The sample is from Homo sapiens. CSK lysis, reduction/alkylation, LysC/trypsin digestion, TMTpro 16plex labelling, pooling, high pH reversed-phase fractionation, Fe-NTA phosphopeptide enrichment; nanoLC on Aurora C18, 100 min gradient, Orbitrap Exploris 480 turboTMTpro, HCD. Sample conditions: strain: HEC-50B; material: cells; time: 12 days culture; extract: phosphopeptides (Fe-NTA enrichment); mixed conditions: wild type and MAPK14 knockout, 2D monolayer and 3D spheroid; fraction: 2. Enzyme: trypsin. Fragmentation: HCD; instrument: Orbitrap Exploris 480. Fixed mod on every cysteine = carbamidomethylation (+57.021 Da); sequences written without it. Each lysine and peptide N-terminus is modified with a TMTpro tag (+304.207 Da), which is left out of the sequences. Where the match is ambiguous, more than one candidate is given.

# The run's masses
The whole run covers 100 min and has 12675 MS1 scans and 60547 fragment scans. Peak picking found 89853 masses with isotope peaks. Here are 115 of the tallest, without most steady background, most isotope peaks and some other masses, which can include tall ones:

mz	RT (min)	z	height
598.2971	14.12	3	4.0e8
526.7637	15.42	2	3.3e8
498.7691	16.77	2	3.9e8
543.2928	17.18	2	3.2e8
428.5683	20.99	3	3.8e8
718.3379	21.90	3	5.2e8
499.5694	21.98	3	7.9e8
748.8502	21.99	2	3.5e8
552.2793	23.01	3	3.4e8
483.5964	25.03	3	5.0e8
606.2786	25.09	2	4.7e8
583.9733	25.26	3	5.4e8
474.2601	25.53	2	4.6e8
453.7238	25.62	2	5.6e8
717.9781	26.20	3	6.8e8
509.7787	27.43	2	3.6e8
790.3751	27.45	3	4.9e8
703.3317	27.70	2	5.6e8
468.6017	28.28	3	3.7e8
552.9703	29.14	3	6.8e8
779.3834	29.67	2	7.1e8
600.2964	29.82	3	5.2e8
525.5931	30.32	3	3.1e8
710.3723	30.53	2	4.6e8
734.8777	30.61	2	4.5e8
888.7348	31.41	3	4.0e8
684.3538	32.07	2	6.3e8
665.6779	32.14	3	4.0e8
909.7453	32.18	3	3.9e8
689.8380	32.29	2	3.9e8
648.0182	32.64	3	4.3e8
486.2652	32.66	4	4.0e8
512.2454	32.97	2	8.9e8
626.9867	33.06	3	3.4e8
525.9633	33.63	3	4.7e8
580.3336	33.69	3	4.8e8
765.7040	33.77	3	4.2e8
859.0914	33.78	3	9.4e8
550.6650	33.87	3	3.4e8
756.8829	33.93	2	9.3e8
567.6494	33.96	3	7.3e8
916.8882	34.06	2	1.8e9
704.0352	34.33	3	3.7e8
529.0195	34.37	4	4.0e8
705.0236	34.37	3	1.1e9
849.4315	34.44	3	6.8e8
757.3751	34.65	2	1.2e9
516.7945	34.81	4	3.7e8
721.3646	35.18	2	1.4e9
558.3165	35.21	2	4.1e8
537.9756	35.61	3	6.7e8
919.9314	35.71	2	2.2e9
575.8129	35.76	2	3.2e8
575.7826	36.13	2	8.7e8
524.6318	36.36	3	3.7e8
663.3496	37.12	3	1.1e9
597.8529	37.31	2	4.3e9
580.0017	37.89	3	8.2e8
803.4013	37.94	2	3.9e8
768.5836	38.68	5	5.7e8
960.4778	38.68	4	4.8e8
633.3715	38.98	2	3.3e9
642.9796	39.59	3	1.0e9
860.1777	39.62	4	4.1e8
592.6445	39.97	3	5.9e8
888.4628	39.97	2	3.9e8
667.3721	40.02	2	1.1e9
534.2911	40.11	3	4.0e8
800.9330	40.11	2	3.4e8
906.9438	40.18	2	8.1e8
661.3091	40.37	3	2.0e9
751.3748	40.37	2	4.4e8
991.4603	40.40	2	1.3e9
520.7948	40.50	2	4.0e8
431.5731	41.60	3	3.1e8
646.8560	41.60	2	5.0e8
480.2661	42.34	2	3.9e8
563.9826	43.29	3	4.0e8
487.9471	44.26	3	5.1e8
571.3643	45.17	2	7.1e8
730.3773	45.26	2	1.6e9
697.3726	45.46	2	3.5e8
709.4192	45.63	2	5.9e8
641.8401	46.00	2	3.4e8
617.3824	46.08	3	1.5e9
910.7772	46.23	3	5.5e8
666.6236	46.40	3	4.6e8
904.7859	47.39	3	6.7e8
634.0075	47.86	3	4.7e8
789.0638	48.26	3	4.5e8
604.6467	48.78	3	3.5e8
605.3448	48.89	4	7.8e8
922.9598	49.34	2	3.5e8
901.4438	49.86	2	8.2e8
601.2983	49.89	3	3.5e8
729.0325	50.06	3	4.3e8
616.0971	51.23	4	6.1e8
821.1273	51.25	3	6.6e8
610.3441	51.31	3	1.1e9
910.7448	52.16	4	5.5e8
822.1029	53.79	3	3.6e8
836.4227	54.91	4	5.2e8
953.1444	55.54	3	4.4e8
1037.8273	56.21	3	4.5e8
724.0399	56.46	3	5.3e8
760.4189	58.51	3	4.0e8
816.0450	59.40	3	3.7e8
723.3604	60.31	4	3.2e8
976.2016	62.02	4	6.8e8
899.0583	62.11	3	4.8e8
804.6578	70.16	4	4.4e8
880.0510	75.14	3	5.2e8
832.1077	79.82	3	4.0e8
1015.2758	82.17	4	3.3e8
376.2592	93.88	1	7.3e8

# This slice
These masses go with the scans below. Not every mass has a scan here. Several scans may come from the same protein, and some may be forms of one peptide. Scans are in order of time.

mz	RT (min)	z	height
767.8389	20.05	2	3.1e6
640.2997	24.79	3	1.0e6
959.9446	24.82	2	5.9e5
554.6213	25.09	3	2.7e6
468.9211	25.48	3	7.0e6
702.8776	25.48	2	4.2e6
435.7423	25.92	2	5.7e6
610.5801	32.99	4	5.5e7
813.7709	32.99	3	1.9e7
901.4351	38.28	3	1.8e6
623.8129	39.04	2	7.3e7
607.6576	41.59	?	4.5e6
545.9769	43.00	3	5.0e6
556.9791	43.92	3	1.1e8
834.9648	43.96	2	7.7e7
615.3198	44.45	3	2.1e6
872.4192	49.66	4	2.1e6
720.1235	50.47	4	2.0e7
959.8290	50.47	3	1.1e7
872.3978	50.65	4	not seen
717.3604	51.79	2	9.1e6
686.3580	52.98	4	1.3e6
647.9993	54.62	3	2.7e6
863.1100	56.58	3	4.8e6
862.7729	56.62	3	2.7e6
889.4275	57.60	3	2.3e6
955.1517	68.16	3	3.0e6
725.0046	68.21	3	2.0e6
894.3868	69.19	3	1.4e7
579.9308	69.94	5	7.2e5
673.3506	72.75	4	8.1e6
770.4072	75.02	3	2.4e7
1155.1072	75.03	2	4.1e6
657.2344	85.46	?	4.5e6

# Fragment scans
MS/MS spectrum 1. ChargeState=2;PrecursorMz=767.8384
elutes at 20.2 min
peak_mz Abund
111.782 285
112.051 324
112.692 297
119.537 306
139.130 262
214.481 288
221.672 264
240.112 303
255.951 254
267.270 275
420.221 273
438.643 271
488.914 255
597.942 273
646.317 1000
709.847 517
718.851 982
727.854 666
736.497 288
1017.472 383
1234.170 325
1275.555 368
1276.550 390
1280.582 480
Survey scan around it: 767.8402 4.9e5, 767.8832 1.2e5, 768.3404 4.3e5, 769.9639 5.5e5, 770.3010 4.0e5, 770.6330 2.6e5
Annotation: {"y4": 420.221, "y6": 646.317, "precursor-H3PO4^2": 718.851, "b8-H3PO4": 1017.472}
Leading candidate: DGASSS[Phospho]PESASR (weak, 40%); DGAS[Phospho]SSPESASR (very weak, 10%); DGASS[Phospho]SPESASR (very weak, 10%)
Source protein: Transcription cofactor vestigial-like protein 4 (VGLL4, Q14135), if the peptide is right

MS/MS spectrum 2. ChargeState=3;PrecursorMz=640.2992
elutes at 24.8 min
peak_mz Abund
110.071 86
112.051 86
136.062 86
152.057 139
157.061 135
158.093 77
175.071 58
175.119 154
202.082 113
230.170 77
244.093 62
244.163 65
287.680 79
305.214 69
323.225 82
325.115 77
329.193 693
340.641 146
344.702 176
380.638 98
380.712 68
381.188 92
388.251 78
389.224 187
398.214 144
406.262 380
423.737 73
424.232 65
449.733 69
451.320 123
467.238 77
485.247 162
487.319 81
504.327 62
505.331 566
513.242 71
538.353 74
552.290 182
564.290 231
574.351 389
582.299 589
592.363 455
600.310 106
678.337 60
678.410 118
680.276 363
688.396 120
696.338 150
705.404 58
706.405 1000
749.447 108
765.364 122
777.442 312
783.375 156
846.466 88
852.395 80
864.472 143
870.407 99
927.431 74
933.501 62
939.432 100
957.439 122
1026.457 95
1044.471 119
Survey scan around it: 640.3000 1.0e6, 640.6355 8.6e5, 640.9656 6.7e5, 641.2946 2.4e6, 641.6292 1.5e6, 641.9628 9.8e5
Annotation: {"SS-H2O internal": 157.061, "y1-NH3": 158.093, "SS internal": 175.071, "y1": 175.119, "SN internal": 202.082, "tag ion": 305.214, "y3": 329.193, "y6^2": 340.641, "y4-H3PO4": 398.214, "b1": 406.262, "y5-H3PO4": 485.247, "b2-H2O": 487.319, "b2": 505.331, "b3-H2O": 574.351, "y6-H3PO4": 582.299, "b3": 592.363, "a4": 678.410, "y6": 680.276, "b4-H2O": 688.396, "y7-H3PO4": 696.338, "b4": 706.405, "a5": 749.447, "b5": 777.442, "y8-H3PO4": 783.375, "b6-H2O": 846.466, "b6": 864.472, "y9-H3PO4": 870.407, "b7-H2O": 933.501, "y10-H3PO4": 957.439, "y11-H3PO4": 1044.471}
Leading candidate: TVSNASSSSNPSS[Phospho]PGR (very strong, 98%)
Source protein: Sister chromatid cohesion protein PDS5 homolog B (PDS5B, Q9NTI5)

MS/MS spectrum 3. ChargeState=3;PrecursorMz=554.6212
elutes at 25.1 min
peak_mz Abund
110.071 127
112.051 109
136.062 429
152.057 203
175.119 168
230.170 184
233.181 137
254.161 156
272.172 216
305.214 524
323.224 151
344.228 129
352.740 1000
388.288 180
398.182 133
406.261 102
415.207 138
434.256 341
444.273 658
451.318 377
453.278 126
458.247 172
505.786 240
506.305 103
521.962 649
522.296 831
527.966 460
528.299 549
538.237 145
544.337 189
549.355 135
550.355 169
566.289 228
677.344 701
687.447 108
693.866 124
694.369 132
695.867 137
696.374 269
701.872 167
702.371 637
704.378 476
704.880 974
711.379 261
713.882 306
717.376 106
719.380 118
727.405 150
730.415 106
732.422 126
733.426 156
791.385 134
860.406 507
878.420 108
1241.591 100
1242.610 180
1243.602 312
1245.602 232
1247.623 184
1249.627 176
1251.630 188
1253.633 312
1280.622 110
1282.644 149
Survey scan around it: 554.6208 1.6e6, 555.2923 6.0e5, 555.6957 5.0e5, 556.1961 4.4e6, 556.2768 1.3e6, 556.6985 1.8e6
Annotation: {"tag ion": 305.214, "y3-NH3^2": 344.228, "y3^2": 352.740, "a1": 406.261, "b1": 434.256, "y5-H3PO4^2": 444.273, "y1": 451.318, "precursor-H3PO4^3": 521.962, "precursor-H3PO4^3 isotope": 522.296, "b3": 677.344, "y3-NH3": 687.447, "b4": 791.385, "b5-H3PO4": 860.406}
Leading candidate: EQDNS[Phospho]PRK (moderate, 70%)
Source protein: Protein phosphatase 1 regulatory subunit 1A (PPP1R1A, Q13522), if the peptide is right

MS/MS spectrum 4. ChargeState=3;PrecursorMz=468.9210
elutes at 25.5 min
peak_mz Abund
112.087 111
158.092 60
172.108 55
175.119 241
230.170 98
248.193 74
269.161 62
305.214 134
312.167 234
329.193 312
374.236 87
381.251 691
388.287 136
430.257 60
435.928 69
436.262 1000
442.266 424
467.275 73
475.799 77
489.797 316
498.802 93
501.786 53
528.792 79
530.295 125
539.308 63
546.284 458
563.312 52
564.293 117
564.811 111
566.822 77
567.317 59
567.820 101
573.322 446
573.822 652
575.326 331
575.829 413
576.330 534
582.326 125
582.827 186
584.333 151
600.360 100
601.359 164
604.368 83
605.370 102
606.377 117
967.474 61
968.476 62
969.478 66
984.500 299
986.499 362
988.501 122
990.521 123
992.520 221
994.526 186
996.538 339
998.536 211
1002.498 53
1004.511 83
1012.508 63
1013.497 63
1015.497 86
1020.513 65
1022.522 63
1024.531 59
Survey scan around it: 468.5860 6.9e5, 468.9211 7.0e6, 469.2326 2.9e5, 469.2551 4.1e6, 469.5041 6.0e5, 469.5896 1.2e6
Annotation: {"imm(R-NH3)": 112.087, "y1-NH3": 158.092, "y1": 175.119, "tag ion": 305.214, "y3-NH3": 312.167, "y3": 329.193, "y4^2": 381.251, "y5-NH3^2": 430.257, "precursor-H3PO4^3": 436.262, "y6^2": 467.275, "b4-H3PO4^2": 489.797, "b3-H3PO4": 546.284}
Leading candidate: S[Phospho]GDKPGR (very strong, 99%)
Source protein: CREB-regulated transcription coactivator 3 (CRTC3, Q6UUV7)

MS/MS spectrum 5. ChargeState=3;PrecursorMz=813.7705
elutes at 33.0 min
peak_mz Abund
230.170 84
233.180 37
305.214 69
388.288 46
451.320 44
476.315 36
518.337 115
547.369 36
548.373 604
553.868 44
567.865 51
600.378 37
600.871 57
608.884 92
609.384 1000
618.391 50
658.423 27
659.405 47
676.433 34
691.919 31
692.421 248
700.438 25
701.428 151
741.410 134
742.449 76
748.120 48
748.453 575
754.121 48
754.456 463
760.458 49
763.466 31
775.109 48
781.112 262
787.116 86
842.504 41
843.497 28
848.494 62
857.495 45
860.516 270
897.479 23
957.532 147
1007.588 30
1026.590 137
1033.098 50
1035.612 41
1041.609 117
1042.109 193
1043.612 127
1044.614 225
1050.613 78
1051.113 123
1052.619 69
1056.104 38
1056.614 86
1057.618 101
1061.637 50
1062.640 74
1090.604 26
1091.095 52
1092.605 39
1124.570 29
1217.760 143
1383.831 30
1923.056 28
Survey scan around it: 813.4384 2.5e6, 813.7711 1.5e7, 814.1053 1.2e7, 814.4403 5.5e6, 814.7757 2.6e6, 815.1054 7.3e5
Annotation: {"tag ion": 305.214, "y1": 451.320, "b2": 518.337, "y2": 548.373, "b5^2": 567.865, "b6-H3PO4^2": 609.384, "y3-H2O": 658.423, "y3-NH3": 659.405, "y3": 676.433, "b8-H3PO4^2": 741.410, "y4": 763.466, "precursor-H3PO4^3": 781.112, "y5-H2O": 842.504, "y5-NH3": 843.497, "y5": 860.516, "b11-H3PO4^2": 897.479, "y7-H3PO4": 1026.590, "y7": 1124.570, "b6-H3PO4": 1217.760}
Leading candidate: GRPSKT[Phospho]PS[Phospho]PSQPK (very strong, 99%)
Source protein: Sister chromatid cohesion protein PDS5 homolog B (PDS5B, Q9NTI5)

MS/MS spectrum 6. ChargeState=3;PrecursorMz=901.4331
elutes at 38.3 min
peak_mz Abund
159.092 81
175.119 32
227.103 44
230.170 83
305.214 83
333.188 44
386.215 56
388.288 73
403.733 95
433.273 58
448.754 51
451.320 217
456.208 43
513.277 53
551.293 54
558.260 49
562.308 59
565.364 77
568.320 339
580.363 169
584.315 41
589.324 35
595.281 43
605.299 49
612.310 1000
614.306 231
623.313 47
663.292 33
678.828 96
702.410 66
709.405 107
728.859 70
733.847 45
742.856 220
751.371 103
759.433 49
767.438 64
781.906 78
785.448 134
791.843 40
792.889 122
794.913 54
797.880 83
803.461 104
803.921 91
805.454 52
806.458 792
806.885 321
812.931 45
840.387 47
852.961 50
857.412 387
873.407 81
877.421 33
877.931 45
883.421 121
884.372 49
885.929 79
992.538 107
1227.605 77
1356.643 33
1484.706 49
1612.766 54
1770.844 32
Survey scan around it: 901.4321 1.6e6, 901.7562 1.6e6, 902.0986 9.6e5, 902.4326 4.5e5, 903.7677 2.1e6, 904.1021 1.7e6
Annotation: {"imm(W)": 159.092, "tag ion": 305.214, "y4^2": 403.733, "b6-H3PO4^2": 448.754, "y1": 451.320, "b7-H3PO4^2": 513.277, "y2": 580.363, "b9-H3PO4^2": 614.306, "b9^2": 663.292, "b10-H3PO4^2": 678.828, "y3": 709.405, "b11-H3PO4^2": 742.856, "b11^2": 791.843, "y4": 806.458, "b12-H3PO4^2": 806.885, "y5": 992.538, "b9-H3PO4": 1227.605, "b10-H3PO4": 1356.643, "b11-H3PO4": 1484.706, "b12-H3PO4": 1612.766}
Leading candidate: RGHTAS[Phospho]ESDEQQWPEEK (moderate, 75%); RGHT[Phospho]ASESDEQQWPEEK (very weak, 20%)
Source protein: Sister chromatid cohesion protein PDS5 homolog B (PDS5B, Q9NTI5)

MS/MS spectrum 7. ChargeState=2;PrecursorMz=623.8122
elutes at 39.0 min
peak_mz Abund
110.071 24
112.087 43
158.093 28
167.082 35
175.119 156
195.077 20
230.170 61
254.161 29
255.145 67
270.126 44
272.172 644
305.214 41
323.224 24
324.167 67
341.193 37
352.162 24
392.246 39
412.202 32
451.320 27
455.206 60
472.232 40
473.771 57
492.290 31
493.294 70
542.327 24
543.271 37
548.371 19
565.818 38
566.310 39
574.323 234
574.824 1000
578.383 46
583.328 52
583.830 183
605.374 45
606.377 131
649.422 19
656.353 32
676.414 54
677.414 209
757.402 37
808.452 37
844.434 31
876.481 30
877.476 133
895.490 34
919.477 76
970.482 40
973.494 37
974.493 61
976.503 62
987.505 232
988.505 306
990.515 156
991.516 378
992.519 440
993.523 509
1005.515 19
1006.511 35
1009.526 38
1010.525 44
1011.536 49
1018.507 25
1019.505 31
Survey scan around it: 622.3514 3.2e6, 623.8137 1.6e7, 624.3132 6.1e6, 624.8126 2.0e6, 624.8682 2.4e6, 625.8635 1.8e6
Annotation: {"imm(R-NH3)": 112.087, "y1-NH3": 158.093, "y1": 175.119, "y2-H2O": 254.161, "y2-NH3": 255.145, "y2": 272.172, "tag ion": 305.214, "y3-H3PO4": 341.193, "b1": 392.246, "y4-H3PO4": 472.232, "b2": 493.294, "y5-H3PO4": 543.271, "precursor-H3PO4^2": 574.824, "a3": 578.383, "b3": 606.377, "a4": 649.422, "y6-H3PO4": 656.353, "b4": 677.414, "y7-H3PO4": 757.402, "b5": 808.452, "b6-H3PO4": 877.476}
Leading candidate: STLAMS[Phospho]PR (very strong, 99%)
Source protein: Protein phosphatase 1 regulatory subunit 1A (PPP1R1A, Q13522)

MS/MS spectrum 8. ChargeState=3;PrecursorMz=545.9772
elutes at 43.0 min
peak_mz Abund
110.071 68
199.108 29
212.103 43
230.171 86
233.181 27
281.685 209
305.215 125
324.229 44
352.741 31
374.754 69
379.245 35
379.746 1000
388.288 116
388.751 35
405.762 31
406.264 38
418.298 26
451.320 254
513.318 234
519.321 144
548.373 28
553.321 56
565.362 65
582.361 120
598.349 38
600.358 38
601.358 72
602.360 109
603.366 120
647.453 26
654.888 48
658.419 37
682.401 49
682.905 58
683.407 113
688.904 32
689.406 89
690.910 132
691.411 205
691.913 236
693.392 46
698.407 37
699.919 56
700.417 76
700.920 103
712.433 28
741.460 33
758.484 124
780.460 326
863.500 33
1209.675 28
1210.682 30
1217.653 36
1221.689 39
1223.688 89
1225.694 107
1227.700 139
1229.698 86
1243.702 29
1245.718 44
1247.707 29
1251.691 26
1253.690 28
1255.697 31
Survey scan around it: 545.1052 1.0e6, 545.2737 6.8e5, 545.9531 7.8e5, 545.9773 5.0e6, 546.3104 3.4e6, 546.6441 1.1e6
Annotation: {"PT internal": 199.108, "b2^2": 281.685, "tag ion": 305.215, "b4-H3PO4^2": 379.746, "b1": 406.264, "y1": 451.320, "precursor-H3PO4^3": 513.318, "y2": 582.361, "a3": 647.453, "b3-NH3": 658.419, "y3": 683.407, "b4-H3PO4": 758.484, "y4": 780.460, "y5-H3PO4": 863.500}
Leading candidate: TRIT[Phospho]PTMK (very strong, 99%)
Source protein: Protein phosphatase 1 regulatory subunit 1A (PPP1R1A, Q13522)

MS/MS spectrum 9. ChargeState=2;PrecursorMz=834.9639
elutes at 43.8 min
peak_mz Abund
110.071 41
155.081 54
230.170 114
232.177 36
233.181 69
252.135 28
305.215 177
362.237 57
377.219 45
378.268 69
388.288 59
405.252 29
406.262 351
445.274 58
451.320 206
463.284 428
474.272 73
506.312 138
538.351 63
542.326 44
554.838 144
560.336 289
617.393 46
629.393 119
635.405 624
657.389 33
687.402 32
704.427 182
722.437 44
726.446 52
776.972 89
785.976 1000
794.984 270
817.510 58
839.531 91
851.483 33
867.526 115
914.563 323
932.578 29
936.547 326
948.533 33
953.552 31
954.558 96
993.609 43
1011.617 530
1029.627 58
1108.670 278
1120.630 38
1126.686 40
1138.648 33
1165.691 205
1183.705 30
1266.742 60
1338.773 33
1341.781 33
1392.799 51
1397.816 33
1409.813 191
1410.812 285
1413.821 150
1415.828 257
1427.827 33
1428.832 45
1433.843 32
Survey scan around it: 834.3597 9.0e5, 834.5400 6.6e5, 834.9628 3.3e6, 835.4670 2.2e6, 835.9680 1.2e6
Annotation: {"GP internal": 155.081, "GPP internal": 252.135, "tag ion": 305.215, "a1": 378.268, "PPPI internal": 405.252, "b1": 406.262, "b2-H2O": 445.274, "y1": 451.320, "b2": 463.284, "y7-H3PO4^2": 506.312, "y2": 538.351, "b3-H2O": 542.326, "y8-H3PO4^2": 554.838, "b3": 560.336, "y3-H2O": 617.393, "a4": 629.393, "y3": 635.405, "b4": 657.389, "y4-H3PO4": 704.427, "precursor-H3PO4^2": 785.976, "y5-H3PO4": 817.510, "a6": 839.531, "b6": 867.526, "y6-H3PO4": 914.563, "b7-H3PO4": 936.547, "y7-H3PO4": 1011.617, "y8-H3PO4": 1108.670, "b9-H3PO4": 1120.630, "y9-H3PO4": 1165.691}
Leading candidate: TGPPPIS[Phospho]PSK (very strong, 99%)
Source protein: Transcription cofactor vestigial-like protein 4 (VGLL4, Q14135)

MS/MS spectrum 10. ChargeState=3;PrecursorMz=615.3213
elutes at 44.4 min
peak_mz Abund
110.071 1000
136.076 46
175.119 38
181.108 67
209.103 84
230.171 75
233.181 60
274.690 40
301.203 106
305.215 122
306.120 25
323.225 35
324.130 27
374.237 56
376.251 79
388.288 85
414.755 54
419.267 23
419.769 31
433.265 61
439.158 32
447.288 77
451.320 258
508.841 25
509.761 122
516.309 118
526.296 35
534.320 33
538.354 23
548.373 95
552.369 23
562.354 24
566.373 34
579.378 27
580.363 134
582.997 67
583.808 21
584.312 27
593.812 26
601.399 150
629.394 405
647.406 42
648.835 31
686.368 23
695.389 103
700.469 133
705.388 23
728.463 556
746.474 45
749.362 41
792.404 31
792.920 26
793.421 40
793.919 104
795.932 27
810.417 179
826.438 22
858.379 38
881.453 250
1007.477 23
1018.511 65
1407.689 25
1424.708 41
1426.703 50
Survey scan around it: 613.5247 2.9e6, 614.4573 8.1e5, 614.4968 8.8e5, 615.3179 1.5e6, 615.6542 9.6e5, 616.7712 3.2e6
Annotation: {"imm(H)": 110.071, "HA-CO internal": 181.108, "HA internal": 209.103, "tag ion": 305.215, "HAD internal": 324.130, "b1": 376.251, "b6-H3PO4^2": 433.265, "HADD internal": 439.158, "b2": 447.288, "y1": 451.320, "y6^2": 509.761, "b3-H3PO4": 516.309, "b8-H3PO4^2": 526.296, "y2-H2O": 562.354, "y2": 580.363, "b9-H3PO4^2": 583.808, "b9-H3PO4^2 isotope": 584.312, "b4-H3PO4": 629.394, "y3": 695.389, "b5-H3PO4": 728.463, "y4-H2O": 792.404, "y4": 810.417, "b5": 826.438, "y5": 881.453, "y6": 1018.511}
Leading candidate: AAS[Phospho]LVHADDEK (very strong, 99%)
Source protein: Transcription cofactor vestigial-like protein 4 (VGLL4, Q14135)

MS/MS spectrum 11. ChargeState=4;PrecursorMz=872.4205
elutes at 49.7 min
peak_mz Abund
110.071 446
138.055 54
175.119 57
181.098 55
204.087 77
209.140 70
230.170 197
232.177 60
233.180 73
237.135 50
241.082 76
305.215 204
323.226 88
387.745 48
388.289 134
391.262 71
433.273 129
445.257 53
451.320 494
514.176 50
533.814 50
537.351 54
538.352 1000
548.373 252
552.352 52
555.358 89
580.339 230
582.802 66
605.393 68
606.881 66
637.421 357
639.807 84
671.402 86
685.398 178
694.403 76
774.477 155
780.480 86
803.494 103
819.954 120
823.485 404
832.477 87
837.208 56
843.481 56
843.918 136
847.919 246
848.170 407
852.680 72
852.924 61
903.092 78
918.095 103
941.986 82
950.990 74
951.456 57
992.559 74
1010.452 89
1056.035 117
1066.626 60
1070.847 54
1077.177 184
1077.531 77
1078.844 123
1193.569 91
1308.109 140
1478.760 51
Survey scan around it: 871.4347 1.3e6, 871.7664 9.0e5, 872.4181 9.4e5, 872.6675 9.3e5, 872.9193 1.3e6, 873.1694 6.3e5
Annotation: {"imm(H)": 110.071, "HV-CO internal": 209.140, "HV internal": 237.135, "tag ion": 305.215, "y4^2": 387.745, "y5^2": 445.257, "y1": 451.320, "PGDED internal": 514.176, "y2": 538.352, "b4-H3PO4^2": 555.358, "y3": 637.421, "y8^2": 639.807, "b6-H3PO4^2": 685.398, "y4": 774.477, "b9-H3PO4^2": 819.954, "precursor-H3PO4^4": 847.919, "precursor-H3PO4^4 isotope": 848.170, "b11-H3PO4^2": 941.986, "y15^2": 1010.452, "b13-H3PO4^2": 1056.035, "b15-H3PO4^2": 1193.569, "b17-H3PO4^2": 1308.109}
Leading candidate: RKFS[Phospho]MEPGDEDLDCDNDHVSK (very strong, 99%)
Source protein: Transcription cofactor vestigial-like protein 4 (VGLL4, Q14135)

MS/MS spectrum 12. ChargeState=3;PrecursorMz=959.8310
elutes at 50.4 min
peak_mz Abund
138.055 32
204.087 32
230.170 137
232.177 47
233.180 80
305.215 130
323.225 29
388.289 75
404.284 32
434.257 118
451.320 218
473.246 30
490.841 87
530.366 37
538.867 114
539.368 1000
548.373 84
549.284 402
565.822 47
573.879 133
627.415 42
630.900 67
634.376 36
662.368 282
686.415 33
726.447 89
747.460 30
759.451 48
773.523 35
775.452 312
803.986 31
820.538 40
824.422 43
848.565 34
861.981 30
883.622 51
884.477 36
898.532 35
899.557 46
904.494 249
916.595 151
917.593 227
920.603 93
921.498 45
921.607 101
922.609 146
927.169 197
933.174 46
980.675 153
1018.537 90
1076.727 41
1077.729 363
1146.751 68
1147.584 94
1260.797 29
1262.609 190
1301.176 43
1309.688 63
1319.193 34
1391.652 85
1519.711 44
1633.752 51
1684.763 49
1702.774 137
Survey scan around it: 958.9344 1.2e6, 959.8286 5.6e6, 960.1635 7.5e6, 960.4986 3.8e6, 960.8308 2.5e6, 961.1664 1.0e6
Annotation: {"tag ion": 305.215, "b1": 434.257, "y1": 451.320, "y3^2": 490.841, "PK internal": 530.366, "y4^2": 539.368, "b2": 549.284, "y5-H3PO4^2": 573.879, "PPK internal": 627.415, "y6-H3PO4^2": 630.900, "a3": 634.376, "b3": 662.368, "a4": 747.460, "y8-H3PO4^2": 759.451, "b4": 775.452, "y2": 883.622, "b5": 904.494, "precursor-H3PO4^3": 927.169, "y3": 980.675, "b6": 1018.537, "y4": 1077.729, "y5-H3PO4": 1146.751, "b7": 1147.584, "y6-H3PO4": 1260.797, "b8": 1262.609, "b9": 1391.652, "b10": 1519.711, "b11": 1633.752, "b12-H3PO4": 1702.774}
Leading candidate: EDILENEDEQNS[Phospho]PPKK (very strong, 99%)
Source protein: Sister chromatid cohesion protein PDS5 homolog B (PDS5B, Q9NTI5)

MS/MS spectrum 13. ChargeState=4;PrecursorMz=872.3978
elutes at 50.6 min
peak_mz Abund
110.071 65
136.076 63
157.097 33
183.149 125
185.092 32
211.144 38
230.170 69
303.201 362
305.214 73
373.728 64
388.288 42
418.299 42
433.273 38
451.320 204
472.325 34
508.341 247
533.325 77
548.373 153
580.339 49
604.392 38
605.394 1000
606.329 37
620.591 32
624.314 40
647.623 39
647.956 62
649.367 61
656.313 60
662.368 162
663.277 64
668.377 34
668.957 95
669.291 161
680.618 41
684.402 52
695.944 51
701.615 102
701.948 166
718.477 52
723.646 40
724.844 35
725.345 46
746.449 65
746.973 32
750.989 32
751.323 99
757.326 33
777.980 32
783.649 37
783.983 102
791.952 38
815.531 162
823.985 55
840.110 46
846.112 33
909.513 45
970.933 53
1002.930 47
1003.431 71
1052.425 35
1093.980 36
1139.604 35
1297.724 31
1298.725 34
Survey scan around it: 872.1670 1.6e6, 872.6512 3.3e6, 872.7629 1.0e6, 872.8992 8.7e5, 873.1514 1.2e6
Annotation: {"imm(H)": 110.071, "imm(Y)": 136.076, "SP-CO internal": 157.097, "PL-CO internal": 183.149, "SP internal": 185.092, "PL internal": 211.144, "y3^2": 303.201, "tag ion": 305.214, "b4^2": 373.728, "y1": 451.320, "y2": 508.341, "y3": 605.394, "b9^2": 656.313, "b14^3": 663.277, "b15^3": 701.615, "b15^3 isotope": 701.948, "y4": 718.477, "b10^2": 724.844, "b10^2 isotope": 725.345, "b4": 746.449, "y5": 815.531, "b15-H3PO4^2": 1002.930, "b15-H3PO4^2 isotope": 1003.431}
Leading candidate: GRLDSSEM[Oxidation]DHS[Phospho]ENEDYTMSSPLPGK (weak, 50%); GRLDSSEM[Oxidation]DHSENEDYTMSS[Phospho]PLPGK (very weak, 25%); GRLDSSEM[Oxidation]DHSENEDYTMS[Phospho]SPLPGK (very weak, 5%)
Source protein: Sister chromatid cohesion protein PDS5 homolog B (PDS5B, Q9NTI5)

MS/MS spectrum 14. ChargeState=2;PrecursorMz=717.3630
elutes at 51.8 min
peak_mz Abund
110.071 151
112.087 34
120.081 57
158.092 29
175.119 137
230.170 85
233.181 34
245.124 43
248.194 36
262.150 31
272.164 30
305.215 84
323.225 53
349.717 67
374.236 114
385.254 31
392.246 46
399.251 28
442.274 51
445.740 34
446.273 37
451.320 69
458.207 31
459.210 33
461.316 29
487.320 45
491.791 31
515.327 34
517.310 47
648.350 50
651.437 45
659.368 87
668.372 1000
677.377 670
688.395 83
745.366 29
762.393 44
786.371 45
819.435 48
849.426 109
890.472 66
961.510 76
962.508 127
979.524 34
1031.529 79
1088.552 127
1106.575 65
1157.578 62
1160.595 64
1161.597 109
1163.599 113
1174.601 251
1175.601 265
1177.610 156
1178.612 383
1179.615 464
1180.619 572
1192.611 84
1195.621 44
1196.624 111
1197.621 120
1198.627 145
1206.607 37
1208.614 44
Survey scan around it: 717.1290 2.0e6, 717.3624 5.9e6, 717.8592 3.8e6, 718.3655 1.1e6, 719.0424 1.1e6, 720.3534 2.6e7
Annotation: {"imm(R-NH3)": 112.087, "y1-NH3": 158.092, "y1": 175.119, "y2-NH3": 245.124, "y2": 262.150, "tag ion": 305.215, "y4": 446.273, "b2-H3PO4": 487.320, "y5": 517.310, "y6": 648.350, "precursor-H3PO4^2": 668.372, "b4-H3PO4": 688.395, "y7-NH3": 745.366, "y7": 762.393, "b4": 786.371, "b5-H3PO4": 819.435, "y8": 849.426, "b6-H3PO4": 890.472, "b7-H3PO4": 961.510, "y9": 962.508}
Leading candidate: S[Phospho]ISNMAALSR (very strong, 99%)
Source protein: Anaphase-promoting complex subunit 1 (ANAPC1, Q9H1A4)

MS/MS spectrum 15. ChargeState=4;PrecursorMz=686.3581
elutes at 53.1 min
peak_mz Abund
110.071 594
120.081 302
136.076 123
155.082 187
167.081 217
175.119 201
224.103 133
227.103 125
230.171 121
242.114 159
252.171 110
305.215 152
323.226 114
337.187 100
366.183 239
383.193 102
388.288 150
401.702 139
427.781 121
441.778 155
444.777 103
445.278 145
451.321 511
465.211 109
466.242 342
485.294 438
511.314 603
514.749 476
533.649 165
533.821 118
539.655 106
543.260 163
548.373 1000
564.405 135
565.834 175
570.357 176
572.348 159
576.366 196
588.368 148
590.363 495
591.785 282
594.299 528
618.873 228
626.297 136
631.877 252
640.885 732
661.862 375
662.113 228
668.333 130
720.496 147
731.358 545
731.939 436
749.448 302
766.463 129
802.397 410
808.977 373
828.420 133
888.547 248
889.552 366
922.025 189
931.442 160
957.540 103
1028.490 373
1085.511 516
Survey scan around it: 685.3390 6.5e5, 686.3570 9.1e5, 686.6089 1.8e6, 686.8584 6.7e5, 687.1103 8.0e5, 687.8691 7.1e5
Annotation: {"imm(H)": 110.071, "imm(F)": 120.081, "PG internal": 155.082, "y1": 175.119, "PE internal": 227.103, "tag ion": 305.215, "y6^2": 366.183, "y7^2": 401.702, "b5^2": 441.778, "y4": 466.242, "b6^2": 485.294, "y9^2": 514.749, "b7^2": 533.821, "y10^2": 543.260, "b2-NH3": 572.348, "b8^2": 590.363, "y11^2": 591.785, "y5": 594.299, "y12-H3PO4^2": 626.297, "b9-H2O^2": 631.877, "b9^2": 640.885, "precursor-H3PO4^4": 661.862, "precursor-H3PO4^4 isotope": 662.113, "y6": 731.358, "b11-H3PO4^2": 731.939, "y7": 802.397, "b13-H3PO4^2": 808.977, "b15-H3PO4^2": 922.025, "y8": 931.442, "b16-H3PO4^2": 957.540, "y9": 1028.490, "y10": 1085.511}
Leading candidate: RQPPVSPLTLS[Phospho]PGPEAHQGFSR (very strong, 98%)
Source protein: CREB-regulated transcription coactivator 3 (CRTC3, Q6UUV7)

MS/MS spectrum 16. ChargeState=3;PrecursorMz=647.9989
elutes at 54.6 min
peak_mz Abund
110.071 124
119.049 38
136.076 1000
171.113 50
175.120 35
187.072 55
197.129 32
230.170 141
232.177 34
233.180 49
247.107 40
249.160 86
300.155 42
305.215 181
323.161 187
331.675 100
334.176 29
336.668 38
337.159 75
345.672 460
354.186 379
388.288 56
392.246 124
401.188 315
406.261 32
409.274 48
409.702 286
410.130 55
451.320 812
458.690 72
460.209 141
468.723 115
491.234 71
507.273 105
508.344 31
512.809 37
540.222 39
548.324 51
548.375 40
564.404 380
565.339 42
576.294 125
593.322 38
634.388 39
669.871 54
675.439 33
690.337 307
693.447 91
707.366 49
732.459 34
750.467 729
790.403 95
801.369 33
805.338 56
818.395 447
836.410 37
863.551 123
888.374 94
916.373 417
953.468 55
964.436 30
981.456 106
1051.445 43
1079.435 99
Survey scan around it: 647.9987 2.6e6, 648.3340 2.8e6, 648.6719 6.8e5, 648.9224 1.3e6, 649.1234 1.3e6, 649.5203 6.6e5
Annotation: {"imm(Y)": 136.076, "IG internal": 171.113, "GE internal": 187.072, "IGE internal": 300.155, "tag ion": 305.215, "YIG internal": 334.176, "b1": 392.246, "y1": 451.320, "b2": 507.273, "y2": 564.404, "b3-H3PO4": 576.294, "y3-H2O": 675.439, "b4-H3PO4": 690.337, "y3": 693.447, "y4-H2O": 732.459, "y4": 750.467, "b5-H3PO4": 818.395, "y5": 863.551, "a5": 888.374, "b5": 916.373, "b6-H3PO4": 981.456, "a6": 1051.445, "b6": 1079.435}
Leading candidate: SDS[Phospho]NQYIGELK (very strong, 99%)
Source protein: Ecotropic viral integration site 5 protein homolog (EVI5, O60447)

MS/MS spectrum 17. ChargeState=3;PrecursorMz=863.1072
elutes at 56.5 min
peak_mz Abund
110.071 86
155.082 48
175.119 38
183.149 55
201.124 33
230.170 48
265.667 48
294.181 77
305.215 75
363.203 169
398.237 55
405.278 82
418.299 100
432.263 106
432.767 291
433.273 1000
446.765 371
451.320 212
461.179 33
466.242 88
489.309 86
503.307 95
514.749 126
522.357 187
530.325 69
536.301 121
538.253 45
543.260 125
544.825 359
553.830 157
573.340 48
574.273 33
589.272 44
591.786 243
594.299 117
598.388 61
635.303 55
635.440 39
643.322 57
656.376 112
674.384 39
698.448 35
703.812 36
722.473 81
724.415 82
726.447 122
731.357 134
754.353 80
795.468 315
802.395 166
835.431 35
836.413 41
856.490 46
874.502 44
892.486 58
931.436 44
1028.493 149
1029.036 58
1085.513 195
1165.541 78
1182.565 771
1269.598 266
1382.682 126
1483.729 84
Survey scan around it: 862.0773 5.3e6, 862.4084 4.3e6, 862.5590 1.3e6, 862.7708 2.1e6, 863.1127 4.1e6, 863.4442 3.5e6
Annotation: {"imm(H)": 110.071, "PG internal": 155.082, "y1": 175.119, "LS internal": 201.124, "PPV internal": 294.181, "tag ion": 305.215, "a1": 405.278, "b1": 433.273, "PPVS[Phospho] internal": 461.179, "y4": 466.242, "y9^2": 514.749, "b2": 530.325, "y10^2": 543.260, "PGPEAH internal": 589.272, "y11^2": 591.786, "y5": 594.299, "y12^2": 635.303, "a4": 698.448, "b4": 726.447, "y6": 731.357, "b5-H3PO4": 795.468, "y7": 802.395, "y8": 931.436, "y9": 1028.493, "y10": 1085.513, "y11-NH3": 1165.541, "y11": 1182.565, "y12": 1269.598, "y13": 1382.682, "y14": 1483.729}
Leading candidate: QPPVS[Phospho]PLTLSPGPEAHQGFSR isolated at M+1 (very strong, 99%)
Source protein: CREB-regulated transcription coactivator 3 (CRTC3, Q6UUV7)

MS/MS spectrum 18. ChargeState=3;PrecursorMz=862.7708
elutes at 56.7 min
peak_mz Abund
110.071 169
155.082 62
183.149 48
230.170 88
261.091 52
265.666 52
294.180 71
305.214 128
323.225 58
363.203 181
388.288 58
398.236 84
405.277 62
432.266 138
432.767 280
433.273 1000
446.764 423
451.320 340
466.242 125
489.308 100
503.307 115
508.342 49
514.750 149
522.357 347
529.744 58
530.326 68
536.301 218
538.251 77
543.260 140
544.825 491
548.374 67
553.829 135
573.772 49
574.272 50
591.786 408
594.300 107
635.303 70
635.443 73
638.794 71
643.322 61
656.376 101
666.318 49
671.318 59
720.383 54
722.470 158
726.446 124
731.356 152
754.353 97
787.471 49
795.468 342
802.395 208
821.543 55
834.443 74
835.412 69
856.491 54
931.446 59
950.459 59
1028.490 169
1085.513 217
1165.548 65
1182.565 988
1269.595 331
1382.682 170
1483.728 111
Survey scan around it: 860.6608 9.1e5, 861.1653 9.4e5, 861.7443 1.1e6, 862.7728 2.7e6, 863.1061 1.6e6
Relative to scan 15, the neutral mass is about 156.11 Da lighter. Recurring here: scan 15's y6, y7, y8, y9, y9^2, y10, y10^2 and y11^2.
Annotation: {"imm(H)": 110.071, "PG internal": 155.082, "PPV internal": 294.180, "tag ion": 305.214, "a1": 405.277, "b1": 433.273, "y4": 466.242, "y9^2": 514.750, "b2": 530.326, "y10^2": 543.260, "y11^2": 591.786, "y5": 594.300, "y12^2": 635.303, "PPVS[Phospho]PL internal": 671.318, "b4": 726.446, "y6": 731.356, "b5-H3PO4": 795.468, "y7": 802.395, "y8": 931.446, "y9": 1028.490, "y10": 1085.513, "y11-NH3": 1165.548, "y11": 1182.565, "y12": 1269.595, "y13": 1382.682, "y14": 1483.728}
Leading candidate: QPPVS[Phospho]PLTLSPGPEAHQGFSR (very strong, 99%)
Source protein: CREB-regulated transcription coactivator 3 (CRTC3, Q6UUV7)

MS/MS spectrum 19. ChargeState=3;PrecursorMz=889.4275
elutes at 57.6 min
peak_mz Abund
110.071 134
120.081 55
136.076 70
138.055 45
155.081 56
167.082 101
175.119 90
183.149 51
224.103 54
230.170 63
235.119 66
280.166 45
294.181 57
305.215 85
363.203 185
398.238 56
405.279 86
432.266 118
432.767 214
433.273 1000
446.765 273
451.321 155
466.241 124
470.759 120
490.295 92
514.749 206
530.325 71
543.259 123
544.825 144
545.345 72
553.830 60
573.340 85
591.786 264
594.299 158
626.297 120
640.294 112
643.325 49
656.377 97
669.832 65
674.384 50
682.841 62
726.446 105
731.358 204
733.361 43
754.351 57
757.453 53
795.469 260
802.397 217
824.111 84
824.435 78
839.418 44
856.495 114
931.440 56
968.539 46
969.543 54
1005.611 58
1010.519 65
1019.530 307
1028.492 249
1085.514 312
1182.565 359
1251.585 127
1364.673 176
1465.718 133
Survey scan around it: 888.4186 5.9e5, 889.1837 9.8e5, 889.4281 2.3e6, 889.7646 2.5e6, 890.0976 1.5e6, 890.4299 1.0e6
Compared with scan 18, the neutral mass is about 79.97 Da heavier. Shared peaks include that scan's y7, y8, y9, y9^2, y10, y10^2, y11 and y11^2.
Annotation: {"imm(H)": 110.071, "imm(F)": 120.081, "PG internal": 155.081, "y1": 175.119, "PPV internal": 294.181, "tag ion": 305.215, "a1": 405.279, "b1": 433.273, "y4": 466.241, "y9^2": 514.749, "b2": 530.325, "y10^2": 543.259, "y11^2": 591.786, "y5": 594.299, "y12-H3PO4^2": 626.297, "y13-H3PO4^2": 682.841, "b4": 726.446, "y6": 731.358, "y14-H3PO4^2": 733.361, "b5-H3PO4": 795.469, "y7": 802.397, "y8": 931.440, "b7-H3PO4": 1005.611, "y9": 1028.492, "y10": 1085.514, "y11": 1182.565, "y12-H3PO4": 1251.585, "y13-H3PO4": 1364.673, "y14-H3PO4": 1465.718}
Leading candidate: QPPVS[Phospho]PLTLS[Phospho]PGPEAHQGFSR (very strong, 99%)
Source protein: CREB-regulated transcription coactivator 3 (CRTC3, Q6UUV7)

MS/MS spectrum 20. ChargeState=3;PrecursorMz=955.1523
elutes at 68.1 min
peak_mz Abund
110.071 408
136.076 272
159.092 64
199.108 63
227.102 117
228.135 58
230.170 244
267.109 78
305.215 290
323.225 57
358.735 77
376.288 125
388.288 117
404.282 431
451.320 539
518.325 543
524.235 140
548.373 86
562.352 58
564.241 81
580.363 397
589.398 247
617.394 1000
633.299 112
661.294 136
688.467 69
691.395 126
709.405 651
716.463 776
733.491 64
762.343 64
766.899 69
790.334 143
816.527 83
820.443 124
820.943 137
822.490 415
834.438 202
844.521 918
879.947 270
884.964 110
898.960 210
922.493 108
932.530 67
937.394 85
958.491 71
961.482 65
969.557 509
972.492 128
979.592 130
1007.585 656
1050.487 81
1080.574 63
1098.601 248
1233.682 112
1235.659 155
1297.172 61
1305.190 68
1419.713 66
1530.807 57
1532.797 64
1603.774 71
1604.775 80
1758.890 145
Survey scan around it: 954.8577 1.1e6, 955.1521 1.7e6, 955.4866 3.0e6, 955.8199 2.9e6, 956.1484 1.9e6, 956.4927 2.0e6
Annotation: {"imm(H)": 110.071, "imm(Y)": 136.076, "PE-CO internal": 199.108, "PE internal": 227.102, "VQ internal": 228.135, "HE internal": 267.109, "tag ion": 305.215, "a1": 376.288, "b1": 404.282, "y1": 451.320, "b2": 518.325, "y2-H2O": 562.352, "y2": 580.363, "a3": 589.398, "b3": 617.394, "a4": 688.467, "y3-H2O": 691.395, "y3": 709.405, "b4": 716.463, "y10-H3PO4^2": 766.899, "a5": 816.527, "y4": 822.490, "b12-H3PO4^2": 834.438, "b5": 844.521, "y12-H3PO4^2": 879.947, "b13-H3PO4^2": 898.960, "precursor-H3PO4^3": 922.493, "y13-H3PO4^2": 961.482, "y5": 969.557, "b14-H3PO4^2": 972.492, "a6": 979.592, "b6": 1007.585, "y6": 1098.601, "b8": 1233.682, "y7": 1235.659, "y9-H3PO4": 1419.713, "b11-H3PO4": 1530.807, "y10-H3PO4": 1532.797, "y12-H3PO4": 1758.890}
Leading candidate: VNVVQYPELS[Phospho]DHEFIEEK (very strong, 99%)
Source protein: Anaphase-promoting complex subunit 1 (ANAPC1, Q9H1A4)

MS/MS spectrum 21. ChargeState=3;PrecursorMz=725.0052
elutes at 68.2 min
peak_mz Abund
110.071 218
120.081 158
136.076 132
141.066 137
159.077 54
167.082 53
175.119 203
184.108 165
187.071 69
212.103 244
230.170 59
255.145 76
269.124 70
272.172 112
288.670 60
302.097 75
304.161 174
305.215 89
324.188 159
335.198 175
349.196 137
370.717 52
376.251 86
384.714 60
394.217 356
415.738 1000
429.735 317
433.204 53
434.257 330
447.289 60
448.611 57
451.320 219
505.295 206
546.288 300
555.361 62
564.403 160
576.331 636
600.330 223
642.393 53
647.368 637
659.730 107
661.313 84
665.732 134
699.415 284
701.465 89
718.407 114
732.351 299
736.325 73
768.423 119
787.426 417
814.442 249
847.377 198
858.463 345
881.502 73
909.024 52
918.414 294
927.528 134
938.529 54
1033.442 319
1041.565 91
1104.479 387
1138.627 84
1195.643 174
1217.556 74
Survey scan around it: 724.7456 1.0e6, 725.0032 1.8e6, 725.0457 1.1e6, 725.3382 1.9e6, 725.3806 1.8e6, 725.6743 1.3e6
Annotation: {"AD-CO internal": 159.077, "y1": 175.119, "AD internal": 187.071, "DAD internal": 302.097, "y2": 304.161, "tag ion": 305.215, "b1": 376.251, "y3": 433.204, "b2": 505.295, "y4": 546.288, "b3": 576.331, "b4": 647.368, "y5": 661.313, "b5": 718.407, "y6": 732.351, "b6-H3PO4": 787.426, "y7": 847.377, "b7-H3PO4": 858.463, "y8": 918.414, "y9": 1033.442, "y10": 1104.479, "y11": 1217.556}
Leading candidate: AEAAAS[Phospho]ALADADADLEER (very strong, 99%)
Source protein: Charged multivesicular body protein 2a (CHMP2A, O43633)

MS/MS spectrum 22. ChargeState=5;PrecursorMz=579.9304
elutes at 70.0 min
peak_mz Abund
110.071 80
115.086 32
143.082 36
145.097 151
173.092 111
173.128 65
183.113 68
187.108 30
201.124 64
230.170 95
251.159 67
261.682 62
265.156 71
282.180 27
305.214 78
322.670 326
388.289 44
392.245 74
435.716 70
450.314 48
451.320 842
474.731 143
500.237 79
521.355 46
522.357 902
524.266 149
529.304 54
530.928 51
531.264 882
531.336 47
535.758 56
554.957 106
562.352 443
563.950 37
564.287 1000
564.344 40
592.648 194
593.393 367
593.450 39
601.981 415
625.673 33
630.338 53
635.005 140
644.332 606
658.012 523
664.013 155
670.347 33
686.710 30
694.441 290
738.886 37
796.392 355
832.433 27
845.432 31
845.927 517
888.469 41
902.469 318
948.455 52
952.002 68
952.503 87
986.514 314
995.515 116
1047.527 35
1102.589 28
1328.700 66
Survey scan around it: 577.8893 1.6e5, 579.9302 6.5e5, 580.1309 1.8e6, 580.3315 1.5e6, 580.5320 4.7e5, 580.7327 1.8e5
Annotation: {"imm(H)": 110.071, "AA-CO internal": 115.086, "AA internal": 143.082, "TA-CO internal": 145.097, "TA internal": 173.092, "SI-CO internal": 173.128, "SI-H2O internal": 183.113, "VS internal": 187.108, "SI internal": 201.124, "y2^2": 261.682, "b2^2": 265.156, "tag ion": 305.214, "b3^2": 322.670, "b1": 392.245, "b5^2": 435.716, "y1": 451.320, "b6^2": 500.237, "y2": 522.357, "b2": 529.304, "b11^3": 531.264, "b7^2": 535.758, "b12^3": 564.287, "y3": 593.393, "b13^3": 601.981, "b14^3": 635.005, "b3": 644.332, "b15^3": 664.013, "b9^2": 670.347, "y4": 694.441, "b10^2": 738.886, "b11^2": 796.392, "b12^2": 845.927, "b13^2": 902.469, "b14^2": 952.002, "b14^2 isotope": 952.503, "b15-H2O^2": 986.514, "b15^2": 995.515}
Leading candidate: SHDPEEAIRHDVIVSIVTAAK (very strong, 99%)
Source protein: Sister chromatid cohesion protein PDS5 homolog B (PDS5B, Q9NTI5)

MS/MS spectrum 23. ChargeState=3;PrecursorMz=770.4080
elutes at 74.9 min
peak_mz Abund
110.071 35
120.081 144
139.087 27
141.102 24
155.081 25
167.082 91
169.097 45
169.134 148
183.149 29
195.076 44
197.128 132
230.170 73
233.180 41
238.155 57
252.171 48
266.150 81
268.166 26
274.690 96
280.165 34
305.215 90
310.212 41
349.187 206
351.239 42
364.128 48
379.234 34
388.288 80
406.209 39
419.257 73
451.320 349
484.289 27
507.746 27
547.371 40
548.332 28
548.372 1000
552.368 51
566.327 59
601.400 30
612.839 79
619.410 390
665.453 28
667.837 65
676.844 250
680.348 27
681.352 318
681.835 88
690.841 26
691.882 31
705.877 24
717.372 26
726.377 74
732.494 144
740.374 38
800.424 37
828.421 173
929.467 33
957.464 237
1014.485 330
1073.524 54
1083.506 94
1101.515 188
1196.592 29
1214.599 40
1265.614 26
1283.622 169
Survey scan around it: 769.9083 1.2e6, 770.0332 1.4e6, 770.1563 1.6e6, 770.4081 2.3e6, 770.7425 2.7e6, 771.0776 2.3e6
Annotation: {"imm(F)": 120.081, "AP-CO internal": 141.102, "AP internal": 169.097, "PV-CO internal": 169.134, "PV internal": 197.128, "y2^2": 274.690, "tag ion": 305.215, "y3^2": 310.212, "S[Phospho]PV internal": 364.128, "b1": 419.257, "y1": 451.320, "y2": 548.372, "b2": 566.327, "y3-H2O": 601.400, "y3": 619.410, "b3": 681.352, "y4": 732.494, "a4": 800.424, "b4": 828.421, "a5": 929.467, "b5": 957.464, "b6": 1014.485, "a7": 1073.524, "b7-H2O": 1083.506, "b7": 1101.515, "b8-H2O": 1196.592, "b8": 1214.599, "b9-H3PO4": 1283.622}
Leading candidate: NFDFEGSLS[Phospho]PVIAPK (very strong, 99%)
Source protein: Anaphase-promoting complex subunit 1 (ANAPC1, Q9H1A4)

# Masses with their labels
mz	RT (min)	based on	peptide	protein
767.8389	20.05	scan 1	DGASSS[Phospho]PESASR (only a guess)	VGLL4, if the peptide is right
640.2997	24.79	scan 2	TVSNASSSSNPSS[Phospho]PGR	PDS5B
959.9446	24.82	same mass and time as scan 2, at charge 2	TVSNASSSSNPSS[Phospho]PGR	PDS5B
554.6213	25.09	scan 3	EQDNS[Phospho]PRK (uncertain)	PPP1R1A, if the peptide is right
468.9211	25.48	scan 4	S[Phospho]GDKPGR	CRTC3
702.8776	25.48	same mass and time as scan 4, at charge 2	S[Phospho]GDKPGR	CRTC3
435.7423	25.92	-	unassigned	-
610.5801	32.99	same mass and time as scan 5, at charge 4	GRPSKT[Phospho]PS[Phospho]PSQPK	PDS5B
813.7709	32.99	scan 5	GRPSKT[Phospho]PS[Phospho]PSQPK	PDS5B
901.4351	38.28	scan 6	RGHTAS[Phospho]ESDEQQWPEEK (site uncertain)	PDS5B
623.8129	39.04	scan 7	STLAMS[Phospho]PR	PPP1R1A
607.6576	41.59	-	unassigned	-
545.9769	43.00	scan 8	TRIT[Phospho]PTMK	PPP1R1A
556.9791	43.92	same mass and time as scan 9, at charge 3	TGPPPIS[Phospho]PSK	VGLL4
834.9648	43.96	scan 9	TGPPPIS[Phospho]PSK	VGLL4
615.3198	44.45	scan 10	AAS[Phospho]LVHADDEK	VGLL4
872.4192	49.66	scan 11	RKFS[Phospho]MEPGDEDLDCDNDHVSK	VGLL4
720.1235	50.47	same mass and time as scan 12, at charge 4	EDILENEDEQNS[Phospho]PPKK	PDS5B
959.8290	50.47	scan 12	EDILENEDEQNS[Phospho]PPKK	PDS5B
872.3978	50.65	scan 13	GRLDSSEM[Oxidation]DHS[Phospho]ENEDYTMSSPLPGK (site uncertain)	PDS5B
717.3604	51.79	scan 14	S[Phospho]ISNMAALSR	ANAPC1
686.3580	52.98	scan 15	RQPPVSPLTLS[Phospho]PGPEAHQGFSR	CRTC3
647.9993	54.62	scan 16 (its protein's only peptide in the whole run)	SDS[Phospho]NQYIGELK	EVI5 (rests on one peptide)
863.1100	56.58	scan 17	QPPVS[Phospho]PLTLSPGPEAHQGFSR isolated at M+1	CRTC3
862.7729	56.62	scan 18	QPPVS[Phospho]PLTLSPGPEAHQGFSR	CRTC3
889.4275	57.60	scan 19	QPPVS[Phospho]PLTLS[Phospho]PGPEAHQGFSR	CRTC3
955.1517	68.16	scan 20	VNVVQYPELS[Phospho]DHEFIEEK	ANAPC1
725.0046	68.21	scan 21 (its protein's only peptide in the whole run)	AEAAAS[Phospho]ALADADADLEER	CHMP2A (rests on one peptide)
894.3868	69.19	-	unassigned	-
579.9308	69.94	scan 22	SHDPEEAIRHDVIVSIVTAAK	PDS5B
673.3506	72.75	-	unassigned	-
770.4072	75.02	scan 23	NFDFEGSLS[Phospho]PVIAPK	ANAPC1
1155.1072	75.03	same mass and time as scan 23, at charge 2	NFDFEGSLS[Phospho]PVIAPK	ANAPC1
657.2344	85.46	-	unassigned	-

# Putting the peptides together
- Scans 2, 5, 6, 12, 13 and 22: 6 peptides of Sister chromatid cohesion protein PDS5 homolog B (PDS5B, Q9NTI5). These scans cover residues 359-379, 1154-1169, 1172-1196, 1252-1268, 1272-1287 and 1376-1388 of its 1447 residues.
- Scans 4, 15, 17, 18 and 19: 3 peptides of CREB-regulated transcription coactivator 3 (CRTC3, Q6UUV7). These scans cover residues 110-116 and 386-407 of its 619 residues.
- Scans 7 and 8: 2 peptides of Protein phosphatase 1 regulatory subunit 1A (PPP1R1A, Q13522). These scans cover residues 62-69 and 75-82 of its 171 residues. Scan 3 may belong here too.
- Scans 9, 10 and 11: 3 peptides of Transcription cofactor vestigial-like protein 4 (VGLL4, Q14135). These scans cover residues 11-21 and 46-76 of its 290 residues. Scan 1 may belong here too.
- Scans 14, 20 and 23: 3 peptides of Anaphase-promoting complex subunit 1 (ANAPC1, Q9H1A4). These scans cover residues 343-352, 680-694 and 1049-1066 of its 1944 residues.